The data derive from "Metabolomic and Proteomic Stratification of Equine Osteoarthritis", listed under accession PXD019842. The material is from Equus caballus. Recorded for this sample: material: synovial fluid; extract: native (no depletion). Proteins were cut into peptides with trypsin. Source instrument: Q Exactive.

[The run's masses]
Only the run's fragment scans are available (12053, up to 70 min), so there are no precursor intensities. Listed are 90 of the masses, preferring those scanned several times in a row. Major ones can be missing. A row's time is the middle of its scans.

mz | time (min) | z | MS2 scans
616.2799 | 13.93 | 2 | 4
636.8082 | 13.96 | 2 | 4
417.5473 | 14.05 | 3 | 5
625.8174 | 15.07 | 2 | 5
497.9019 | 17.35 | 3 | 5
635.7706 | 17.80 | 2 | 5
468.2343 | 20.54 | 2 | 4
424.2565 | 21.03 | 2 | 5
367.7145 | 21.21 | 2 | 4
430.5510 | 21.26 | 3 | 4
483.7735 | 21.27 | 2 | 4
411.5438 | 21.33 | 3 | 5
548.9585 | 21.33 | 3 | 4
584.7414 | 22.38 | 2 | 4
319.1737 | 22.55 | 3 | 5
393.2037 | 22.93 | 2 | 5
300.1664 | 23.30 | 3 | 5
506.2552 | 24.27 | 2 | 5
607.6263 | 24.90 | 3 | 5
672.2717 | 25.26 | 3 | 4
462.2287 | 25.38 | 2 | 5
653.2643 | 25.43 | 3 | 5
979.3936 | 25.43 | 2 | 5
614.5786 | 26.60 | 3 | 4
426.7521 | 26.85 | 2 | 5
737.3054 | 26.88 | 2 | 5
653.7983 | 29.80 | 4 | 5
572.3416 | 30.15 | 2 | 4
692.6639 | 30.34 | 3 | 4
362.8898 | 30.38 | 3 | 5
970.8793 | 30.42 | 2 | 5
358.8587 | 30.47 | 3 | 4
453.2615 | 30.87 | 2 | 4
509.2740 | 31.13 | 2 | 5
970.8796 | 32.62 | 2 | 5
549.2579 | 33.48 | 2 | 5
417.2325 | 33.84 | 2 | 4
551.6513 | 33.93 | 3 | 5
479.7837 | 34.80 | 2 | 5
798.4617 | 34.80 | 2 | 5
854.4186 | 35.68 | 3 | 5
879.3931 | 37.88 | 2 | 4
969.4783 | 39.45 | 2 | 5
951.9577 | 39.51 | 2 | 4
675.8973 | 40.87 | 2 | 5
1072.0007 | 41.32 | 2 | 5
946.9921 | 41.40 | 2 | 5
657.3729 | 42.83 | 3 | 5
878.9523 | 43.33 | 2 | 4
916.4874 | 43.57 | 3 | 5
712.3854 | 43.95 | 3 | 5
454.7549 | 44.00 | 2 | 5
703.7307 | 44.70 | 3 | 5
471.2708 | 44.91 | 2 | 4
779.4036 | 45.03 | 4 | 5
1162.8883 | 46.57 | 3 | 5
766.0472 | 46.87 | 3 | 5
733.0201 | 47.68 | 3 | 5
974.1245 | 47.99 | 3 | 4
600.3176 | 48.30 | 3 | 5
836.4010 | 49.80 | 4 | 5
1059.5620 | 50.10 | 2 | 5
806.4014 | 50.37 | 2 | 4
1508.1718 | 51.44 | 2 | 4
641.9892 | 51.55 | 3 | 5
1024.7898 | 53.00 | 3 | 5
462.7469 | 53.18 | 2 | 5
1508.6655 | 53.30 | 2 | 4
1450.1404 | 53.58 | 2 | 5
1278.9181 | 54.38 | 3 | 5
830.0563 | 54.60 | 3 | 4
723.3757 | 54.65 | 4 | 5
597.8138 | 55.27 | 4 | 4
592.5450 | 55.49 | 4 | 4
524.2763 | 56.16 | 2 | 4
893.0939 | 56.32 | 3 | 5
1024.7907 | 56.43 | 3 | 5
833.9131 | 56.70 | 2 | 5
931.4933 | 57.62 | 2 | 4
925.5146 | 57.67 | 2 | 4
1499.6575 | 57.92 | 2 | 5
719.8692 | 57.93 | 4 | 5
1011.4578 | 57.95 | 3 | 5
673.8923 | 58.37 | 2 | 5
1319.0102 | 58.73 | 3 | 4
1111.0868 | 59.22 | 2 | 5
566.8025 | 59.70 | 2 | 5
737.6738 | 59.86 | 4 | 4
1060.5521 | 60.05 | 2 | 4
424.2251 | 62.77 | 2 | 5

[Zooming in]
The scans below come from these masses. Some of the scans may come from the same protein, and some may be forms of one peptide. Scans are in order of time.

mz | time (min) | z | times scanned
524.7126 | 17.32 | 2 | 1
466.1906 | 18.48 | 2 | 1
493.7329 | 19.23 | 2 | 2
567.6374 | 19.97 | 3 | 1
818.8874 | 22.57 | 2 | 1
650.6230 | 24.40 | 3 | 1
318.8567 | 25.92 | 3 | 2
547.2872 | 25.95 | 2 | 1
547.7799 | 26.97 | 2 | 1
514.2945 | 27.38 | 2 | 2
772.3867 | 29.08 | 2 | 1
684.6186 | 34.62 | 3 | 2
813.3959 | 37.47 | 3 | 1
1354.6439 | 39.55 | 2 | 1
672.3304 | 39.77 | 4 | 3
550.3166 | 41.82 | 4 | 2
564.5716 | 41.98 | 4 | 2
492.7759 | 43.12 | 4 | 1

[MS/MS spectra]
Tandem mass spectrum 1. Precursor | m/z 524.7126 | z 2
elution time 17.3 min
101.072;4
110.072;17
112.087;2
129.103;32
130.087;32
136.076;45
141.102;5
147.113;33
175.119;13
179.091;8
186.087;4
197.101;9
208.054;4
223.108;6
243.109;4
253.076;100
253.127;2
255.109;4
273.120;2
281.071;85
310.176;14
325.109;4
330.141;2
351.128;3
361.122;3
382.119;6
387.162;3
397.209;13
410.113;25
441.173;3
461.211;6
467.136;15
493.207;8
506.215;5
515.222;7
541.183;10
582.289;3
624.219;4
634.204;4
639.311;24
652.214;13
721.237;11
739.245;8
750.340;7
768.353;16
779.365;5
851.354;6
Putative IDs:
#1 C(+39.99)HEGGQSYK: 0.75
#2 something else: 0.25
Peak annotations: 101.072 immonium Q | 110.072 immonium H | 129.103 y1-H2O | 130.087 y1-NH3 | 136.076 immonium Y | 147.113 y1 | 186.087 GQ internal | 243.109 GGQ internal | 253.076 a2 | 255.109 GQS-H2O internal | 273.120 GQS internal | 281.071 b2 | 310.176 y2 | 330.141 GGQS internal | 361.122 b7-H2O(2+) | 382.119 a3 | 397.209 y3 | 410.113 b3 | 467.136 b4 | 582.289 y5 | 624.219 a6 | 634.204 b6-H2O | 639.311 y6 | 652.214 b6 | 721.237 b7-H2O | 739.245 b7 | 750.340 y7-H2O | 768.353 y7

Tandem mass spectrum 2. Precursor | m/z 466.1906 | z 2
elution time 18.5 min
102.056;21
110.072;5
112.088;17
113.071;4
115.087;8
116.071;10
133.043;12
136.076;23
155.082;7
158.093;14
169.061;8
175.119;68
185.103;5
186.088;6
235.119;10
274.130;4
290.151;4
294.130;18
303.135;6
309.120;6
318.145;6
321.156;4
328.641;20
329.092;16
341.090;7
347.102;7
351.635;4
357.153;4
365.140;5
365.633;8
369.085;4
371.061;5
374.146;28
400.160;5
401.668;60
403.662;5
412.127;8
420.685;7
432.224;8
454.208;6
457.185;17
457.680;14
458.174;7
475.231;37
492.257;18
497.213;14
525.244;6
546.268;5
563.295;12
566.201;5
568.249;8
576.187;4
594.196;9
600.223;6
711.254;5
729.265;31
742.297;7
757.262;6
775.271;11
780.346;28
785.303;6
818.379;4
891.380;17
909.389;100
Putative IDs:
#1 EGC(+57.02)APGYR with a sodium ion in place of a proton (+21.982 Da) (unlocalised): 0.90
Peak annotations: 112.088 immonium R-NH3 | 133.043 immonium C(cam) | 136.076 immonium Y | 158.093 y1-NH3 | 175.119 y1 | 318.145 PGY internal | 321.156 y2-NH3 | 341.090 a3 | 369.085 b3 | 457.185 p-H2O(2+) | 457.680 p-NH3(2+) | 475.231 y4-NH3 | 492.257 y4 | 546.268 y5-NH3 | 563.295 y5 | 566.201 a6 | 576.187 b6-H2O | 594.196 b6 | 729.265 a7 | 757.262 b7 | 780.346 y7

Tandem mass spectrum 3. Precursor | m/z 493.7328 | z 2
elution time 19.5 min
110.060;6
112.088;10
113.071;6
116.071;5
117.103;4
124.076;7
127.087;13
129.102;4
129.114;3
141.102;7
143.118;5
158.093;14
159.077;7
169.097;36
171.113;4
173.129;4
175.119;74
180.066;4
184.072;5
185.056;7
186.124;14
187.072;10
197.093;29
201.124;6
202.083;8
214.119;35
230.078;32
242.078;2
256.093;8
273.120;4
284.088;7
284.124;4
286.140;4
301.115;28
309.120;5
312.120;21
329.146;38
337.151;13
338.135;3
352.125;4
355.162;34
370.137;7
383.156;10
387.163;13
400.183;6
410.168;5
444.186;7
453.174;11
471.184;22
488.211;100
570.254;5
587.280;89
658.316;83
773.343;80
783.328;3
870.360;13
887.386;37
Putative IDs:
#1 VNDAVTN(-17.03)DR: 0.65
#2 something else: 0.35
Peak annotations: 112.088 immonium R-NH3 | 129.114 immonium R | 143.118 AV-CO internal | 158.093 y1-NH3 | 159.077 DA-CO internal | 171.113 AV internal | 173.129 VT-CO internal | 175.119 y1 | 186.124 a2 | 187.072 DA internal | 197.093 b2-NH3 | 201.124 VT internal | 202.083 ND-CO internal | 214.119 b2 | 230.078 ND internal | 273.120 y2-NH3 | 286.140 DAV internal | 301.115 NDA internal | 312.120 b3-NH3 | 329.146 b3 | 370.137 y3-NH3 | 383.156 b4-NH3 | 387.163 y3 | 400.183 b4 | 471.184 y4-NH3 | 488.211 y4 | 570.254 y5-NH3 | 587.280 y5 | 658.316 y6 | 773.343 y7 | 870.360 y8-NH3 | 887.386 y8

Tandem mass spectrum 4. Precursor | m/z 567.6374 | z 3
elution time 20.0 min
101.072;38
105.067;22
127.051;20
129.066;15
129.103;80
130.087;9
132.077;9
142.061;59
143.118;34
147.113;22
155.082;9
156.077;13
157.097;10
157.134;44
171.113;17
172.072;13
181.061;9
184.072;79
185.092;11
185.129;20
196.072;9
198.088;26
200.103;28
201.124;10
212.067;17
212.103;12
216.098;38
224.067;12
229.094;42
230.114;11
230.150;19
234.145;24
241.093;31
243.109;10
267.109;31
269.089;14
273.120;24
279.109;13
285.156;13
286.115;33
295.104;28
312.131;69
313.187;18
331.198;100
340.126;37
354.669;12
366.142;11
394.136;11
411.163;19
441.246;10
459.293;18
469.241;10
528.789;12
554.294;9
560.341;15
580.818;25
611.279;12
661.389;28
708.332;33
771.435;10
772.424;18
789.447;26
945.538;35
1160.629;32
Putative IDs:
#1 (+57.02)-GNGAAISQGVQTTKPSK: 0.40
#2 something else: 0.60
Peak annotations: 101.072 immonium Q | 129.103 y1-H2O | 130.087 y1-NH3 | 147.113 y1 | 157.097 y3-H2O(2+) | 200.103 GAA internal | 212.067 b2-NH3 | 229.094 b2 | 230.150 y4(2+) | 234.145 y2 | 243.109 NGA internal | 269.089 b3-NH3 | 273.120 SQG internal | 285.156 QGV internal | 286.115 b3 | 313.187 y3-H2O | 331.198 y3 | 340.126 b4-NH3 | 411.163 b5-NH3 | 459.293 y4 | 528.789 y10-NH3(2+) | 560.341 y5 | 580.818 y11(2+) | 611.279 b7-NH3 | 661.389 y6 | 771.435 y7-H2O | 772.424 y7-NH3 | 789.447 y7 | 945.538 y9 | 1160.629 y11

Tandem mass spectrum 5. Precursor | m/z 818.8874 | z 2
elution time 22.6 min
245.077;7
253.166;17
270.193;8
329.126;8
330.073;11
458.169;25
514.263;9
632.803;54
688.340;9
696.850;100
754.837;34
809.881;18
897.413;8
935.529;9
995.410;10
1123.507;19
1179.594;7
Putative IDs:
#1 EDIRPEVPKDEC(+57.02)K + a sodium ion in place of a proton (+21.982 Da) (site open): 0.40
#2 something else: 0.60
Peak annotations: 245.077 b2 | 270.193 IR internal | 458.169 y3 | 514.263 b4 | 688.340 y11-NH3(2+) | 696.850 y11(2+) | 809.881 p-H2O(2+) | 897.413 y7 | 1123.507 y9 | 1179.594 b10

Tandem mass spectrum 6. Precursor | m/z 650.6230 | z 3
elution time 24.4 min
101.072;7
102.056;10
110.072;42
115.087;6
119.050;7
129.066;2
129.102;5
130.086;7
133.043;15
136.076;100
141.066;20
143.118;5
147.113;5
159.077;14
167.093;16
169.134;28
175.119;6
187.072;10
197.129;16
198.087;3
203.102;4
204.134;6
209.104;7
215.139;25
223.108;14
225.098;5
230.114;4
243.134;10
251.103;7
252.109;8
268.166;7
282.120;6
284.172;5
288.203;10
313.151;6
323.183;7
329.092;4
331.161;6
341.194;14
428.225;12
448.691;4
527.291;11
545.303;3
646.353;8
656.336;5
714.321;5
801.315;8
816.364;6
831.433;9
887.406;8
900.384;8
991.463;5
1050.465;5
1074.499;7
Putative IDs:
#1 ADYEAHNVYAC(+57.02)EVSH(+57.02)K: 0.75
#2 something else: 0.25
Peak annotations: 102.056 immonium E | 110.072 immonium H | 129.102 y1-H2O | 130.086 y1-NH3 | 133.043 immonium C(cam) | 136.076 immonium Y | 147.113 y1 | 159.077 a2 | 187.072 b2 | 209.104 AH internal | 252.109 HN internal | 282.120 SH(+57.02) internal | 323.183 y2-H2O | 341.194 y2 | 428.225 y3 | 527.291 y4 | 656.336 y5 | 801.315 b7 | 816.364 y6 | 887.406 y7 | 900.384 b8 | 1050.465 y8

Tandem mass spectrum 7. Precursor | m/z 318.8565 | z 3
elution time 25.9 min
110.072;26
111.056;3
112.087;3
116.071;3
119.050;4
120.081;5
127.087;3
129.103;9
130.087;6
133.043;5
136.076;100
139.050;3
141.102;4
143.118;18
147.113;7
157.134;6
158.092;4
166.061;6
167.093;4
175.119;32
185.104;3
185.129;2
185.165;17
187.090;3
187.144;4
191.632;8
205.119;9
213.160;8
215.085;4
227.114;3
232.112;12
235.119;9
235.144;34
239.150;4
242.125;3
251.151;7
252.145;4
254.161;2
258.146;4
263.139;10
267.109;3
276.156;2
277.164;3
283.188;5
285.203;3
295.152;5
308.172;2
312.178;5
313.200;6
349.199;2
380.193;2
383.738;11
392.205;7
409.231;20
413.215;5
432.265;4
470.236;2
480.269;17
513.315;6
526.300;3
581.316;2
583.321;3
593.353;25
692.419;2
Putative IDs:
#1 VYVLAPHR: 0.99
Peak annotations: 110.072 immonium H | 112.087 immonium R-NH3 | 136.076 immonium Y | 157.134 LA-CO internal | 158.092 y1-NH3 | 175.119 y1 | 185.129 LA internal | 185.165 VL-CO internal | 205.119 y3(2+) | 213.160 VL internal | 235.119 PH internal | 235.144 a2 | 263.139 b2 | 295.152 y2-NH3 | 312.178 y2 | 392.205 y3-NH3 | 409.231 y3 | 480.269 y4 | 593.353 y5 | 692.419 y6

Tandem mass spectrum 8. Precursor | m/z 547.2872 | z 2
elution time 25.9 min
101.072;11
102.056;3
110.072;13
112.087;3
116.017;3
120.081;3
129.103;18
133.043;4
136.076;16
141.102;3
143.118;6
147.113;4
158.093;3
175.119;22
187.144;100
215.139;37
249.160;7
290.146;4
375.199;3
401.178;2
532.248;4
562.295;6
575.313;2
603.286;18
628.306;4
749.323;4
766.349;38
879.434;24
Putative IDs:
#1 TLIYANNER: 0.99
Peak annotations: 102.056 immonium E | 112.087 immonium R-NH3 | 136.076 immonium Y | 158.093 y1-NH3 | 175.119 y1 | 187.144 a2 | 215.139 b2 | 401.178 y3-NH3 | 532.248 y4 | 603.286 y5 | 749.323 y6-NH3 | 766.349 y6 | 879.434 y7

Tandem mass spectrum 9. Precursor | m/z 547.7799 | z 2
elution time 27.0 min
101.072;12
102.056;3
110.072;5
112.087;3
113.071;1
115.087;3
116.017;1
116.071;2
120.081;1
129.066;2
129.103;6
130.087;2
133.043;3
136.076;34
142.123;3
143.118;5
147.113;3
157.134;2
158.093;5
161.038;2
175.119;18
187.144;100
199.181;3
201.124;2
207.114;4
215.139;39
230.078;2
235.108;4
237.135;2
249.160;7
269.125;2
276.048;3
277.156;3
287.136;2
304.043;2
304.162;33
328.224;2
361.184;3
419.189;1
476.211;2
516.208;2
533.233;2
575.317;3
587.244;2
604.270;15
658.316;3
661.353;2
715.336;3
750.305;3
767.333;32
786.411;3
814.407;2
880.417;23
Relative to scan 8, this peptide measures about 0.99 Da heavier. The peaks in common include that scan's b2 and y1. Shifted by that mass: that scan's y4 to 533.233, y5 to 604.270, y6 to 767.333, y7 to 880.417.
Putative IDs:
#1 TLIYANN(+0.98)ER: 0.99
Peak annotations: 102.056 immonium E | 112.087 immonium R-NH3 | 136.076 immonium Y | 158.093 y1-NH3 | 175.119 y1 | 187.144 a2 | 207.114 YA-CO internal | 215.139 b2 | 230.078 NN(+0.98) internal | 235.108 YA internal | 249.160 IY-CO internal | 277.156 IY internal | 287.136 y2-NH3 | 304.162 y2 | 328.224 b3 | 419.189 y3 | 516.208 y4-NH3 | 533.233 y4 | 587.244 y5-NH3 | 604.270 y5 | 750.305 y6-NH3 | 767.333 y6 | 880.417 y7

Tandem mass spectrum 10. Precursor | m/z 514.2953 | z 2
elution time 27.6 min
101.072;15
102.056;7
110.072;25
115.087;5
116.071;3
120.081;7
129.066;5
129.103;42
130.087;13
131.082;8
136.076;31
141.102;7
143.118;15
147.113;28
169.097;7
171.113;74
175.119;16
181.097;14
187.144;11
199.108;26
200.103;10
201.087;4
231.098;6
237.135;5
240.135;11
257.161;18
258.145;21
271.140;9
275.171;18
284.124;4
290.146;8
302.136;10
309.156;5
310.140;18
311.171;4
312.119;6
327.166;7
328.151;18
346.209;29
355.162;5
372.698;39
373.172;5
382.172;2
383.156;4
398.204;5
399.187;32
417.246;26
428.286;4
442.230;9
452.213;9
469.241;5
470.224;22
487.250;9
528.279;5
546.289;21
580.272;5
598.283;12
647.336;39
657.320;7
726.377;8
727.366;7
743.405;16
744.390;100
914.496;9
Putative IDs:
#1 IGIPTQ(+0.98)AAQK: 0.99
Peak annotations: 101.072 immonium Q | 129.103 y1-H2O | 130.087 y1-NH3 | 143.118 a2 | 147.113 y1 | 171.113 b2 | 181.097 PT-H2O internal | 199.108 PT internal | 200.103 AQ internal | 201.087 Q(+0.98)A internal | 231.098 TQ(+0.98) internal | 257.161 y2-H2O | 258.145 y2-NH3 | 271.140 AAQ internal | 275.171 y2 | 284.124 TQ(+0.98)A-H2O internal | 302.136 TQ(+0.98)A internal | 310.140 PTQ(+0.98)-H2O internal | 328.151 PTQ(+0.98) internal | 346.209 y3 | 372.698 y7(2+) | 373.172 TQ(+0.98)AA internal | 399.187 PTQ(+0.98)A internal | 417.246 y4 | 470.224 PTQ(+0.98)AA internal | 546.289 y5 | 598.283 PTQ(+0.98)AAQ internal | 647.336 y6 | 726.377 y7-H2O | 727.366 y7-NH3 | 744.390 y7 | 914.496 y9

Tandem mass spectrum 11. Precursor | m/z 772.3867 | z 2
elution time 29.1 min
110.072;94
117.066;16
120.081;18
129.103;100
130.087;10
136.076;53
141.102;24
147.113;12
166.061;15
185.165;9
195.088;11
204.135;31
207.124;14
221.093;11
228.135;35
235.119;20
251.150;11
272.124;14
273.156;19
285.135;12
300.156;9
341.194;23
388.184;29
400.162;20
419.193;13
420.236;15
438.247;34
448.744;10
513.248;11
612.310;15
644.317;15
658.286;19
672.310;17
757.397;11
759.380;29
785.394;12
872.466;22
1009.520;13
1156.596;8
Putative IDs:
#1 (+57.02)-SKDFHLFSSPHGK: 0.70
#2 something else: 0.30
Peak annotations: 110.072 immonium H | 117.066 a1 | 120.081 immonium F | 129.103 y1-H2O | 130.087 y1-NH3 | 147.113 y1 | 195.088 HG internal | 204.135 y2 | 207.124 PH-CO internal | 235.119 PH internal | 251.150 HL internal | 272.124 SSP internal | 273.156 b2 | 285.135 FH internal | 341.194 y3 | 388.184 b3 | 400.162 DFH internal | 419.193 FSSP internal | 420.236 y4-H2O | 438.247 y4 | 513.248 DFHL internal | 612.310 y6 | 644.317 a5 | 672.310 b5 | 757.397 a6 | 759.380 y7 | 785.394 b6 | 872.466 y8 | 1009.520 y9 | 1156.596 y10

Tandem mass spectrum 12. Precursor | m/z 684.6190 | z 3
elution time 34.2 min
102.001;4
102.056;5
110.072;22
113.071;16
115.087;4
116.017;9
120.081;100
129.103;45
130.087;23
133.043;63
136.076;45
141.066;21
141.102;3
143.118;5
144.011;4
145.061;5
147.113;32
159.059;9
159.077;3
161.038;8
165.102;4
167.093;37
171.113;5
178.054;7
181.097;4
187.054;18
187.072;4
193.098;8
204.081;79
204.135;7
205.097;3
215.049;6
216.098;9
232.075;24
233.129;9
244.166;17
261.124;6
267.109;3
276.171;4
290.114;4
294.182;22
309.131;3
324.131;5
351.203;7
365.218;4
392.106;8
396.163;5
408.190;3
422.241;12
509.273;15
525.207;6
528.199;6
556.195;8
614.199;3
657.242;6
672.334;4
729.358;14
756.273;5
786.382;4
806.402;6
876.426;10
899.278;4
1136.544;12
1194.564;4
Putative IDs:
#1 C(+57.02)AC(+57.02)SNH(+57.02)EPYFGYSGAFK: 0.55
#2 C(+57.02)AC(+57.02)SNHE(+57.02)PYFGYSGAFK: 0.15
#3 something else: 0.30
Peak annotations for the leading candidate: 102.056 immonium E | 110.072 immonium H | 120.081 immonium F | 129.103 y1-H2O | 130.087 y1-NH3 | 133.043 a1 | 136.076 immonium Y | 145.061 SG internal | 147.113 y1 | 204.081 a2 | 205.097 FG internal | 216.098 SGA internal | 232.075 b2 | 233.129 PY-CO internal | 261.124 PY internal | 276.171 y2-H2O | 294.182 y2 | 309.131 NH(+57.02) internal | 324.131 H(+57.02)E internal | 365.218 y3 | 392.106 b3 | 396.163 SNH(+57.02) internal | 408.190 PYF internal | 422.241 y4 | 509.273 y5 | 525.207 SNH(+57.02)E internal | 556.195 C(+57.02)SNH(+57.02) internal | 672.334 y6 | 729.358 y7 | 876.426 y8 | 899.278 b7-NH3 | 1136.544 y10

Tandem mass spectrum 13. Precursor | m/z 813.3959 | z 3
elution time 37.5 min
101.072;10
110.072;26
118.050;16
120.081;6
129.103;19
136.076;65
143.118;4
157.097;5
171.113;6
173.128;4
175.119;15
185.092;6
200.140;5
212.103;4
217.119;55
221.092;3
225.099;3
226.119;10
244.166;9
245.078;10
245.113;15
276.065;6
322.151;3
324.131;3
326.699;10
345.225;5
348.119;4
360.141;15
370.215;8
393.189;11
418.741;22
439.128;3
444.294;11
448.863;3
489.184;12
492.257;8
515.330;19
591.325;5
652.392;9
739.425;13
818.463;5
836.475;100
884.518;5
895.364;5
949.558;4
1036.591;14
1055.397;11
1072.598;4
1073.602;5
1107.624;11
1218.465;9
Putative IDs: not identified

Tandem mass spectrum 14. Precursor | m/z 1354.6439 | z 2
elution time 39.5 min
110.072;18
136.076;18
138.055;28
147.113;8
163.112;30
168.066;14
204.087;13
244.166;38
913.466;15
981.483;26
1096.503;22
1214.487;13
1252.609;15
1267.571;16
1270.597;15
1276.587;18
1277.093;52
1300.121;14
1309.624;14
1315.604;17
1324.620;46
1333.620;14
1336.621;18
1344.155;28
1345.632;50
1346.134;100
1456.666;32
Putative IDs:
#1 HSTVLENLPQEADRDEYQLLC(+57.02)R with a sodium ion in place of a proton (+21.982 Da); the site is not settled: 0.40
#2 something else: 0.60
Peak annotations: 110.072 immonium H | 136.076 immonium Y | 981.483 y7 | 1096.503 y8 | 1252.609 y9 | 1267.571 b21(2+) | 1270.597 b11 | 1277.093 y21-H2O(2+) | 1324.620 b12-NH3 | 1345.632 p-H2O(2+) | 1346.134 p-NH3(2+) | 1456.666 b13

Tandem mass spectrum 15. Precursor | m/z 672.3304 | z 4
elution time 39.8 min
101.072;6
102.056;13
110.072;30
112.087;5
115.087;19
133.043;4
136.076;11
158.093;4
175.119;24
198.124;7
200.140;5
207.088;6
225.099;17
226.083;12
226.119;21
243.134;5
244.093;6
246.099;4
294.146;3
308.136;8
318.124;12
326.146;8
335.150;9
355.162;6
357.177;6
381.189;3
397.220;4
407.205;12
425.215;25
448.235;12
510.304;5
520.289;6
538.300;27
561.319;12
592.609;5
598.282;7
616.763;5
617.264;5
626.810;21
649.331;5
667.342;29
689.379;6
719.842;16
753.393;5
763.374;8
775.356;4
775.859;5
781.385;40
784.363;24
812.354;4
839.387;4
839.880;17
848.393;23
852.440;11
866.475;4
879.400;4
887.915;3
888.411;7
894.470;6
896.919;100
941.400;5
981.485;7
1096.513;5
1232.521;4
Putative IDs:
#1 HSTVLENLPQEADRDEYQLLC(+57.02)R: 0.99
Peak annotations: 101.072 immonium Q | 102.056 immonium E | 110.072 immonium H | 112.087 immonium R-NH3 | 133.043 immonium C(cam) | 136.076 immonium Y | 158.093 y1-NH3 | 175.119 y1 | 198.124 PQ-CO internal | 207.088 b2-H2O | 225.099 b2 | 226.083 EN-H2O internal | 226.119 PQ internal | 243.134 LE internal | 244.093 EN internal | 308.136 b3-H2O | 318.124 y2-NH3 | 326.146 b3 | 335.150 y2 | 355.162 PQE internal | 357.177 LEN internal | 397.220 a4 | 407.205 b4-H2O | 425.215 b4 | 448.235 y3 | 510.304 a5 | 520.289 b5-H2O | 538.300 b5 | 561.319 y4 | 598.282 y14(3+) | 626.810 y9(2+) | 649.331 b6-H2O | 667.342 b6 | 689.379 y5 | 719.842 y11(2+) | 753.393 a7 | 763.374 b7-H2O | 775.356 y12-H2O(2+) | 775.859 y12-H2O(2+) M+1 | 781.385 b7 | 784.363 y12(2+) | 839.387 y13-H2O(2+) | 839.880 y13-NH3(2+) | 848.393 y13(2+) | 852.440 y6 | 866.475 a8 | 887.915 y14-H2O(2+) | 888.411 y14-NH3(2+) | 894.470 b8 | 896.919 y14(2+) | 981.485 y7 | 1096.513 y8

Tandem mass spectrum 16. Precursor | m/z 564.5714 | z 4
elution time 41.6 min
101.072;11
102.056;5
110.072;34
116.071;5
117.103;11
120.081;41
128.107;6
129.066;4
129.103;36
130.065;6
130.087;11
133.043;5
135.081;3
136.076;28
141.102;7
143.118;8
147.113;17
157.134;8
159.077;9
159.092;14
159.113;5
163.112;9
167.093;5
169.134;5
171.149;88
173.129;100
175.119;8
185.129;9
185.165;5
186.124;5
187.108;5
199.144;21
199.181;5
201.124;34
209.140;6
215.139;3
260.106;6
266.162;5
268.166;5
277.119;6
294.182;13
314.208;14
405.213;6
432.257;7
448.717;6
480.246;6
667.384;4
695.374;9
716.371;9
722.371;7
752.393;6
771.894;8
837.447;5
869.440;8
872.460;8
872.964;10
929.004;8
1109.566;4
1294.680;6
Putative IDs:
#1 VVSILAIQHK(+57.02)DWLSGKEFK: 0.45
#2 VVSILAIQH(+57.02)KDWLSGKEFK: 0.20
#3 something else: 0.35
Peak annotations for the leading candidate: 101.072 immonium Q | 102.056 immonium E | 110.072 immonium H | 120.081 immonium F | 129.103 y1-H2O | 130.087 y1-NH3 | 147.113 y1 | 157.134 LA-CO internal | 159.092 immonium W | 159.113 VS-CO internal | 171.149 a2 | 173.129 SI-CO internal | 185.129 LA internal | 186.124 GK internal | 187.108 VS internal | 199.144 b2 | 201.124 SI internal | 268.166 b3-H2O | 277.119 EF internal | 294.182 y2 | 314.208 SIL internal | 405.213 y3-H2O | 695.374 y6 | 716.371 y11(2+) | 771.894 y12-NH3(2+) | 872.460 y14(2+) | 872.964 y14(2+) M+1 | 929.004 y15(2+) | 1109.566 y9 | 1294.680 y10

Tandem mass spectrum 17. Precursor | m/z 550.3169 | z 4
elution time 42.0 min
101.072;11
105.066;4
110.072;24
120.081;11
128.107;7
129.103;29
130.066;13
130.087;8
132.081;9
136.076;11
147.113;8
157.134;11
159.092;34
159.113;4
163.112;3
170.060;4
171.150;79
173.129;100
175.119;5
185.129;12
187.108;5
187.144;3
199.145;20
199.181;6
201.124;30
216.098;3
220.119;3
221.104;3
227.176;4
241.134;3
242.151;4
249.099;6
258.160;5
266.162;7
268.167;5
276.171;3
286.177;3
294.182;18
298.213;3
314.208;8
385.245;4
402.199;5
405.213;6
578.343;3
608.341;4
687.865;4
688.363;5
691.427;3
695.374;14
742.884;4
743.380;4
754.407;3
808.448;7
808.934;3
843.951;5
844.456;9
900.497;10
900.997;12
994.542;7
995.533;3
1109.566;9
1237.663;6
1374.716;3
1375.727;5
Putative IDs:
#1 VVSILAIQHKDWLSGKEFK: 0.99
Peak annotations: 101.072 immonium Q | 110.072 immonium H | 120.081 immonium F | 129.103 y1-H2O | 130.087 y1-NH3 | 147.113 y1 | 157.134 LA-CO internal | 159.092 immonium W | 159.113 VS-CO internal | 171.150 a2 | 173.129 SI-CO internal | 185.129 LA internal | 187.108 VS internal | 199.145 b2 | 199.181 IL-CO internal | 201.124 SI internal | 227.176 IL internal | 242.151 IQ internal | 266.162 HK internal | 268.167 b3-H2O | 276.171 y2-H2O | 286.177 b3 | 294.182 y2 | 298.213 ILA internal | 314.208 SIL internal | 385.245 SILA internal | 402.199 SGKE internal | 405.213 y3-H2O | 608.341 y5 | 687.865 y11(2+) | 688.363 y11(2+) M+1 | 695.374 y6 | 742.884 y12-H2O(2+) | 743.380 y12-NH3(2+) | 843.951 y14(2+) | 844.456 y14(2+) M+1 | 900.497 y15(2+) | 900.997 y15(2+) M+1 | 994.542 y8 | 1109.566 y9 | 1237.663 y10 | 1374.716 y11 | 1375.727 y11 M+1

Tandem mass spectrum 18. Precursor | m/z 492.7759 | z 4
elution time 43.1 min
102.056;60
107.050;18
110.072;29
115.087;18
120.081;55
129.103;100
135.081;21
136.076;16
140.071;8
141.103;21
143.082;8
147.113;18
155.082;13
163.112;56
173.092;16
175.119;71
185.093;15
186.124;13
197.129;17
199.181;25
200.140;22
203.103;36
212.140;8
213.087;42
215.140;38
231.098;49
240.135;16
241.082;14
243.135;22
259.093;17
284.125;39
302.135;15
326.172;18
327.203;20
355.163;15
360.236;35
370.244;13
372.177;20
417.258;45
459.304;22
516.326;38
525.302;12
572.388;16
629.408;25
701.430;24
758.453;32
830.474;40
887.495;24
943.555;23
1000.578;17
Putative IDs:
#1 AKLPDAAATELEELVGK(+57.02)R: 0.45
#2 (+57.02)-AKLPDAAATELEELVGKR: 0.20
#3 something else: 0.35
Peak annotations for the leading candidate: 102.056 immonium E | 175.119 y1 | 197.129 b4-NH3(2+) | 200.140 b2 | 284.125 PDA internal | 302.135 ATE internal | 326.172 LPD internal | 355.163 PDAA internal | 360.236 y2 | 372.177 ELE internal | 417.258 y3 | 516.326 y4 | 525.302 b5 | 629.408 y5 | 758.453 y6 | 887.495 y7 | 1000.578 y8

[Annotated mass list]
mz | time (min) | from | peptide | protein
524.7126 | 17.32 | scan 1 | C(+39.99)HEGGQSYK (uncertain) | FN1, if the peptide is right
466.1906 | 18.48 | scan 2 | EGC(+57.02)APGYR with a sodium ion in place of a proton (+21.982 Da) (unlocalised) | TF
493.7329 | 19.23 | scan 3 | VNDAVTN(-17.03)DR (uncertain) | a variant or close relative of IGL, if the peptide is right
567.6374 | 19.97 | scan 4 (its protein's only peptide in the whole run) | (+57.02)-GNGAAISQGVQTTKPSK (only a guess) | IGL, if the peptide is right (rests on one peptide)
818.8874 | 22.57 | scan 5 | EDIRPEVPKDEC(+57.02)K plus a sodium ion in place of a proton (+21.982 Da), site not determined (only a guess) | TF, if the peptide is right
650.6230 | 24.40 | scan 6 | ADYEAHNVYAC(+57.02)EVSH(+57.02)K (uncertain) | Ig-like domain-containing protein (A0A3Q2LJM7), if the peptide is right
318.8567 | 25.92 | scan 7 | VYVLAPHR | IGHM
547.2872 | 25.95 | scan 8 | TLIYANNER | a variant or close relative of IGL
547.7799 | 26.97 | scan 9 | TLIYANN(+0.98)ER | a variant or close relative of IGL
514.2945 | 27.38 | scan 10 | IGIPTQ(+0.98)AAQK | Carboxylic ester hydrolase (A0A9L0SFT5)
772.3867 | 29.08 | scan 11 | (+57.02)-SKDFHLFSSPHGK (uncertain) | TF, if the peptide is right
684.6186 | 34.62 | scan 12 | C(+57.02)AC(+57.02)SNH(+57.02)EPYFGYSGAFK (uncertain) | TF, if the peptide is right
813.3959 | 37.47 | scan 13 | no label | -
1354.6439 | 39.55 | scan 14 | HSTVLENLPQEADRDEYQLLC(+57.02)R + a sodium ion in place of a proton (+21.982 Da) (site open) (only a guess) | TF, if the peptide is right
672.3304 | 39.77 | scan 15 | HSTVLENLPQEADRDEYQLLC(+57.02)R | TF
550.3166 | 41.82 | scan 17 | VVSILAIQHKDWLSGKEFK | IGHM
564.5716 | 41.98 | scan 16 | VVSILAIQHK(+57.02)DWLSGKEFK (only a guess) | IGHM, if the peptide is right
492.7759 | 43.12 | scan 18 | AKLPDAAATELEELVGK(+57.02)R (only a guess) | Vitamin D-binding protein (F6T0P6), if the peptide is right

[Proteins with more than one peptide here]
- Scans 2 and 15: 2 peptides of Serotransferrin (TF, P27425). These scans cover residues 228-249 and 506-513 of its 706 residues. Scans 5, 11, 12 and 14 may belong here too.
- Scans 7 and 17: 2 peptides of Immunoglobulin heavy constant mu (IGHM, A0A5F5PLA4). These scans cover residues 309-327 and 355-362 of its 525 residues. Scan 16 may belong here too.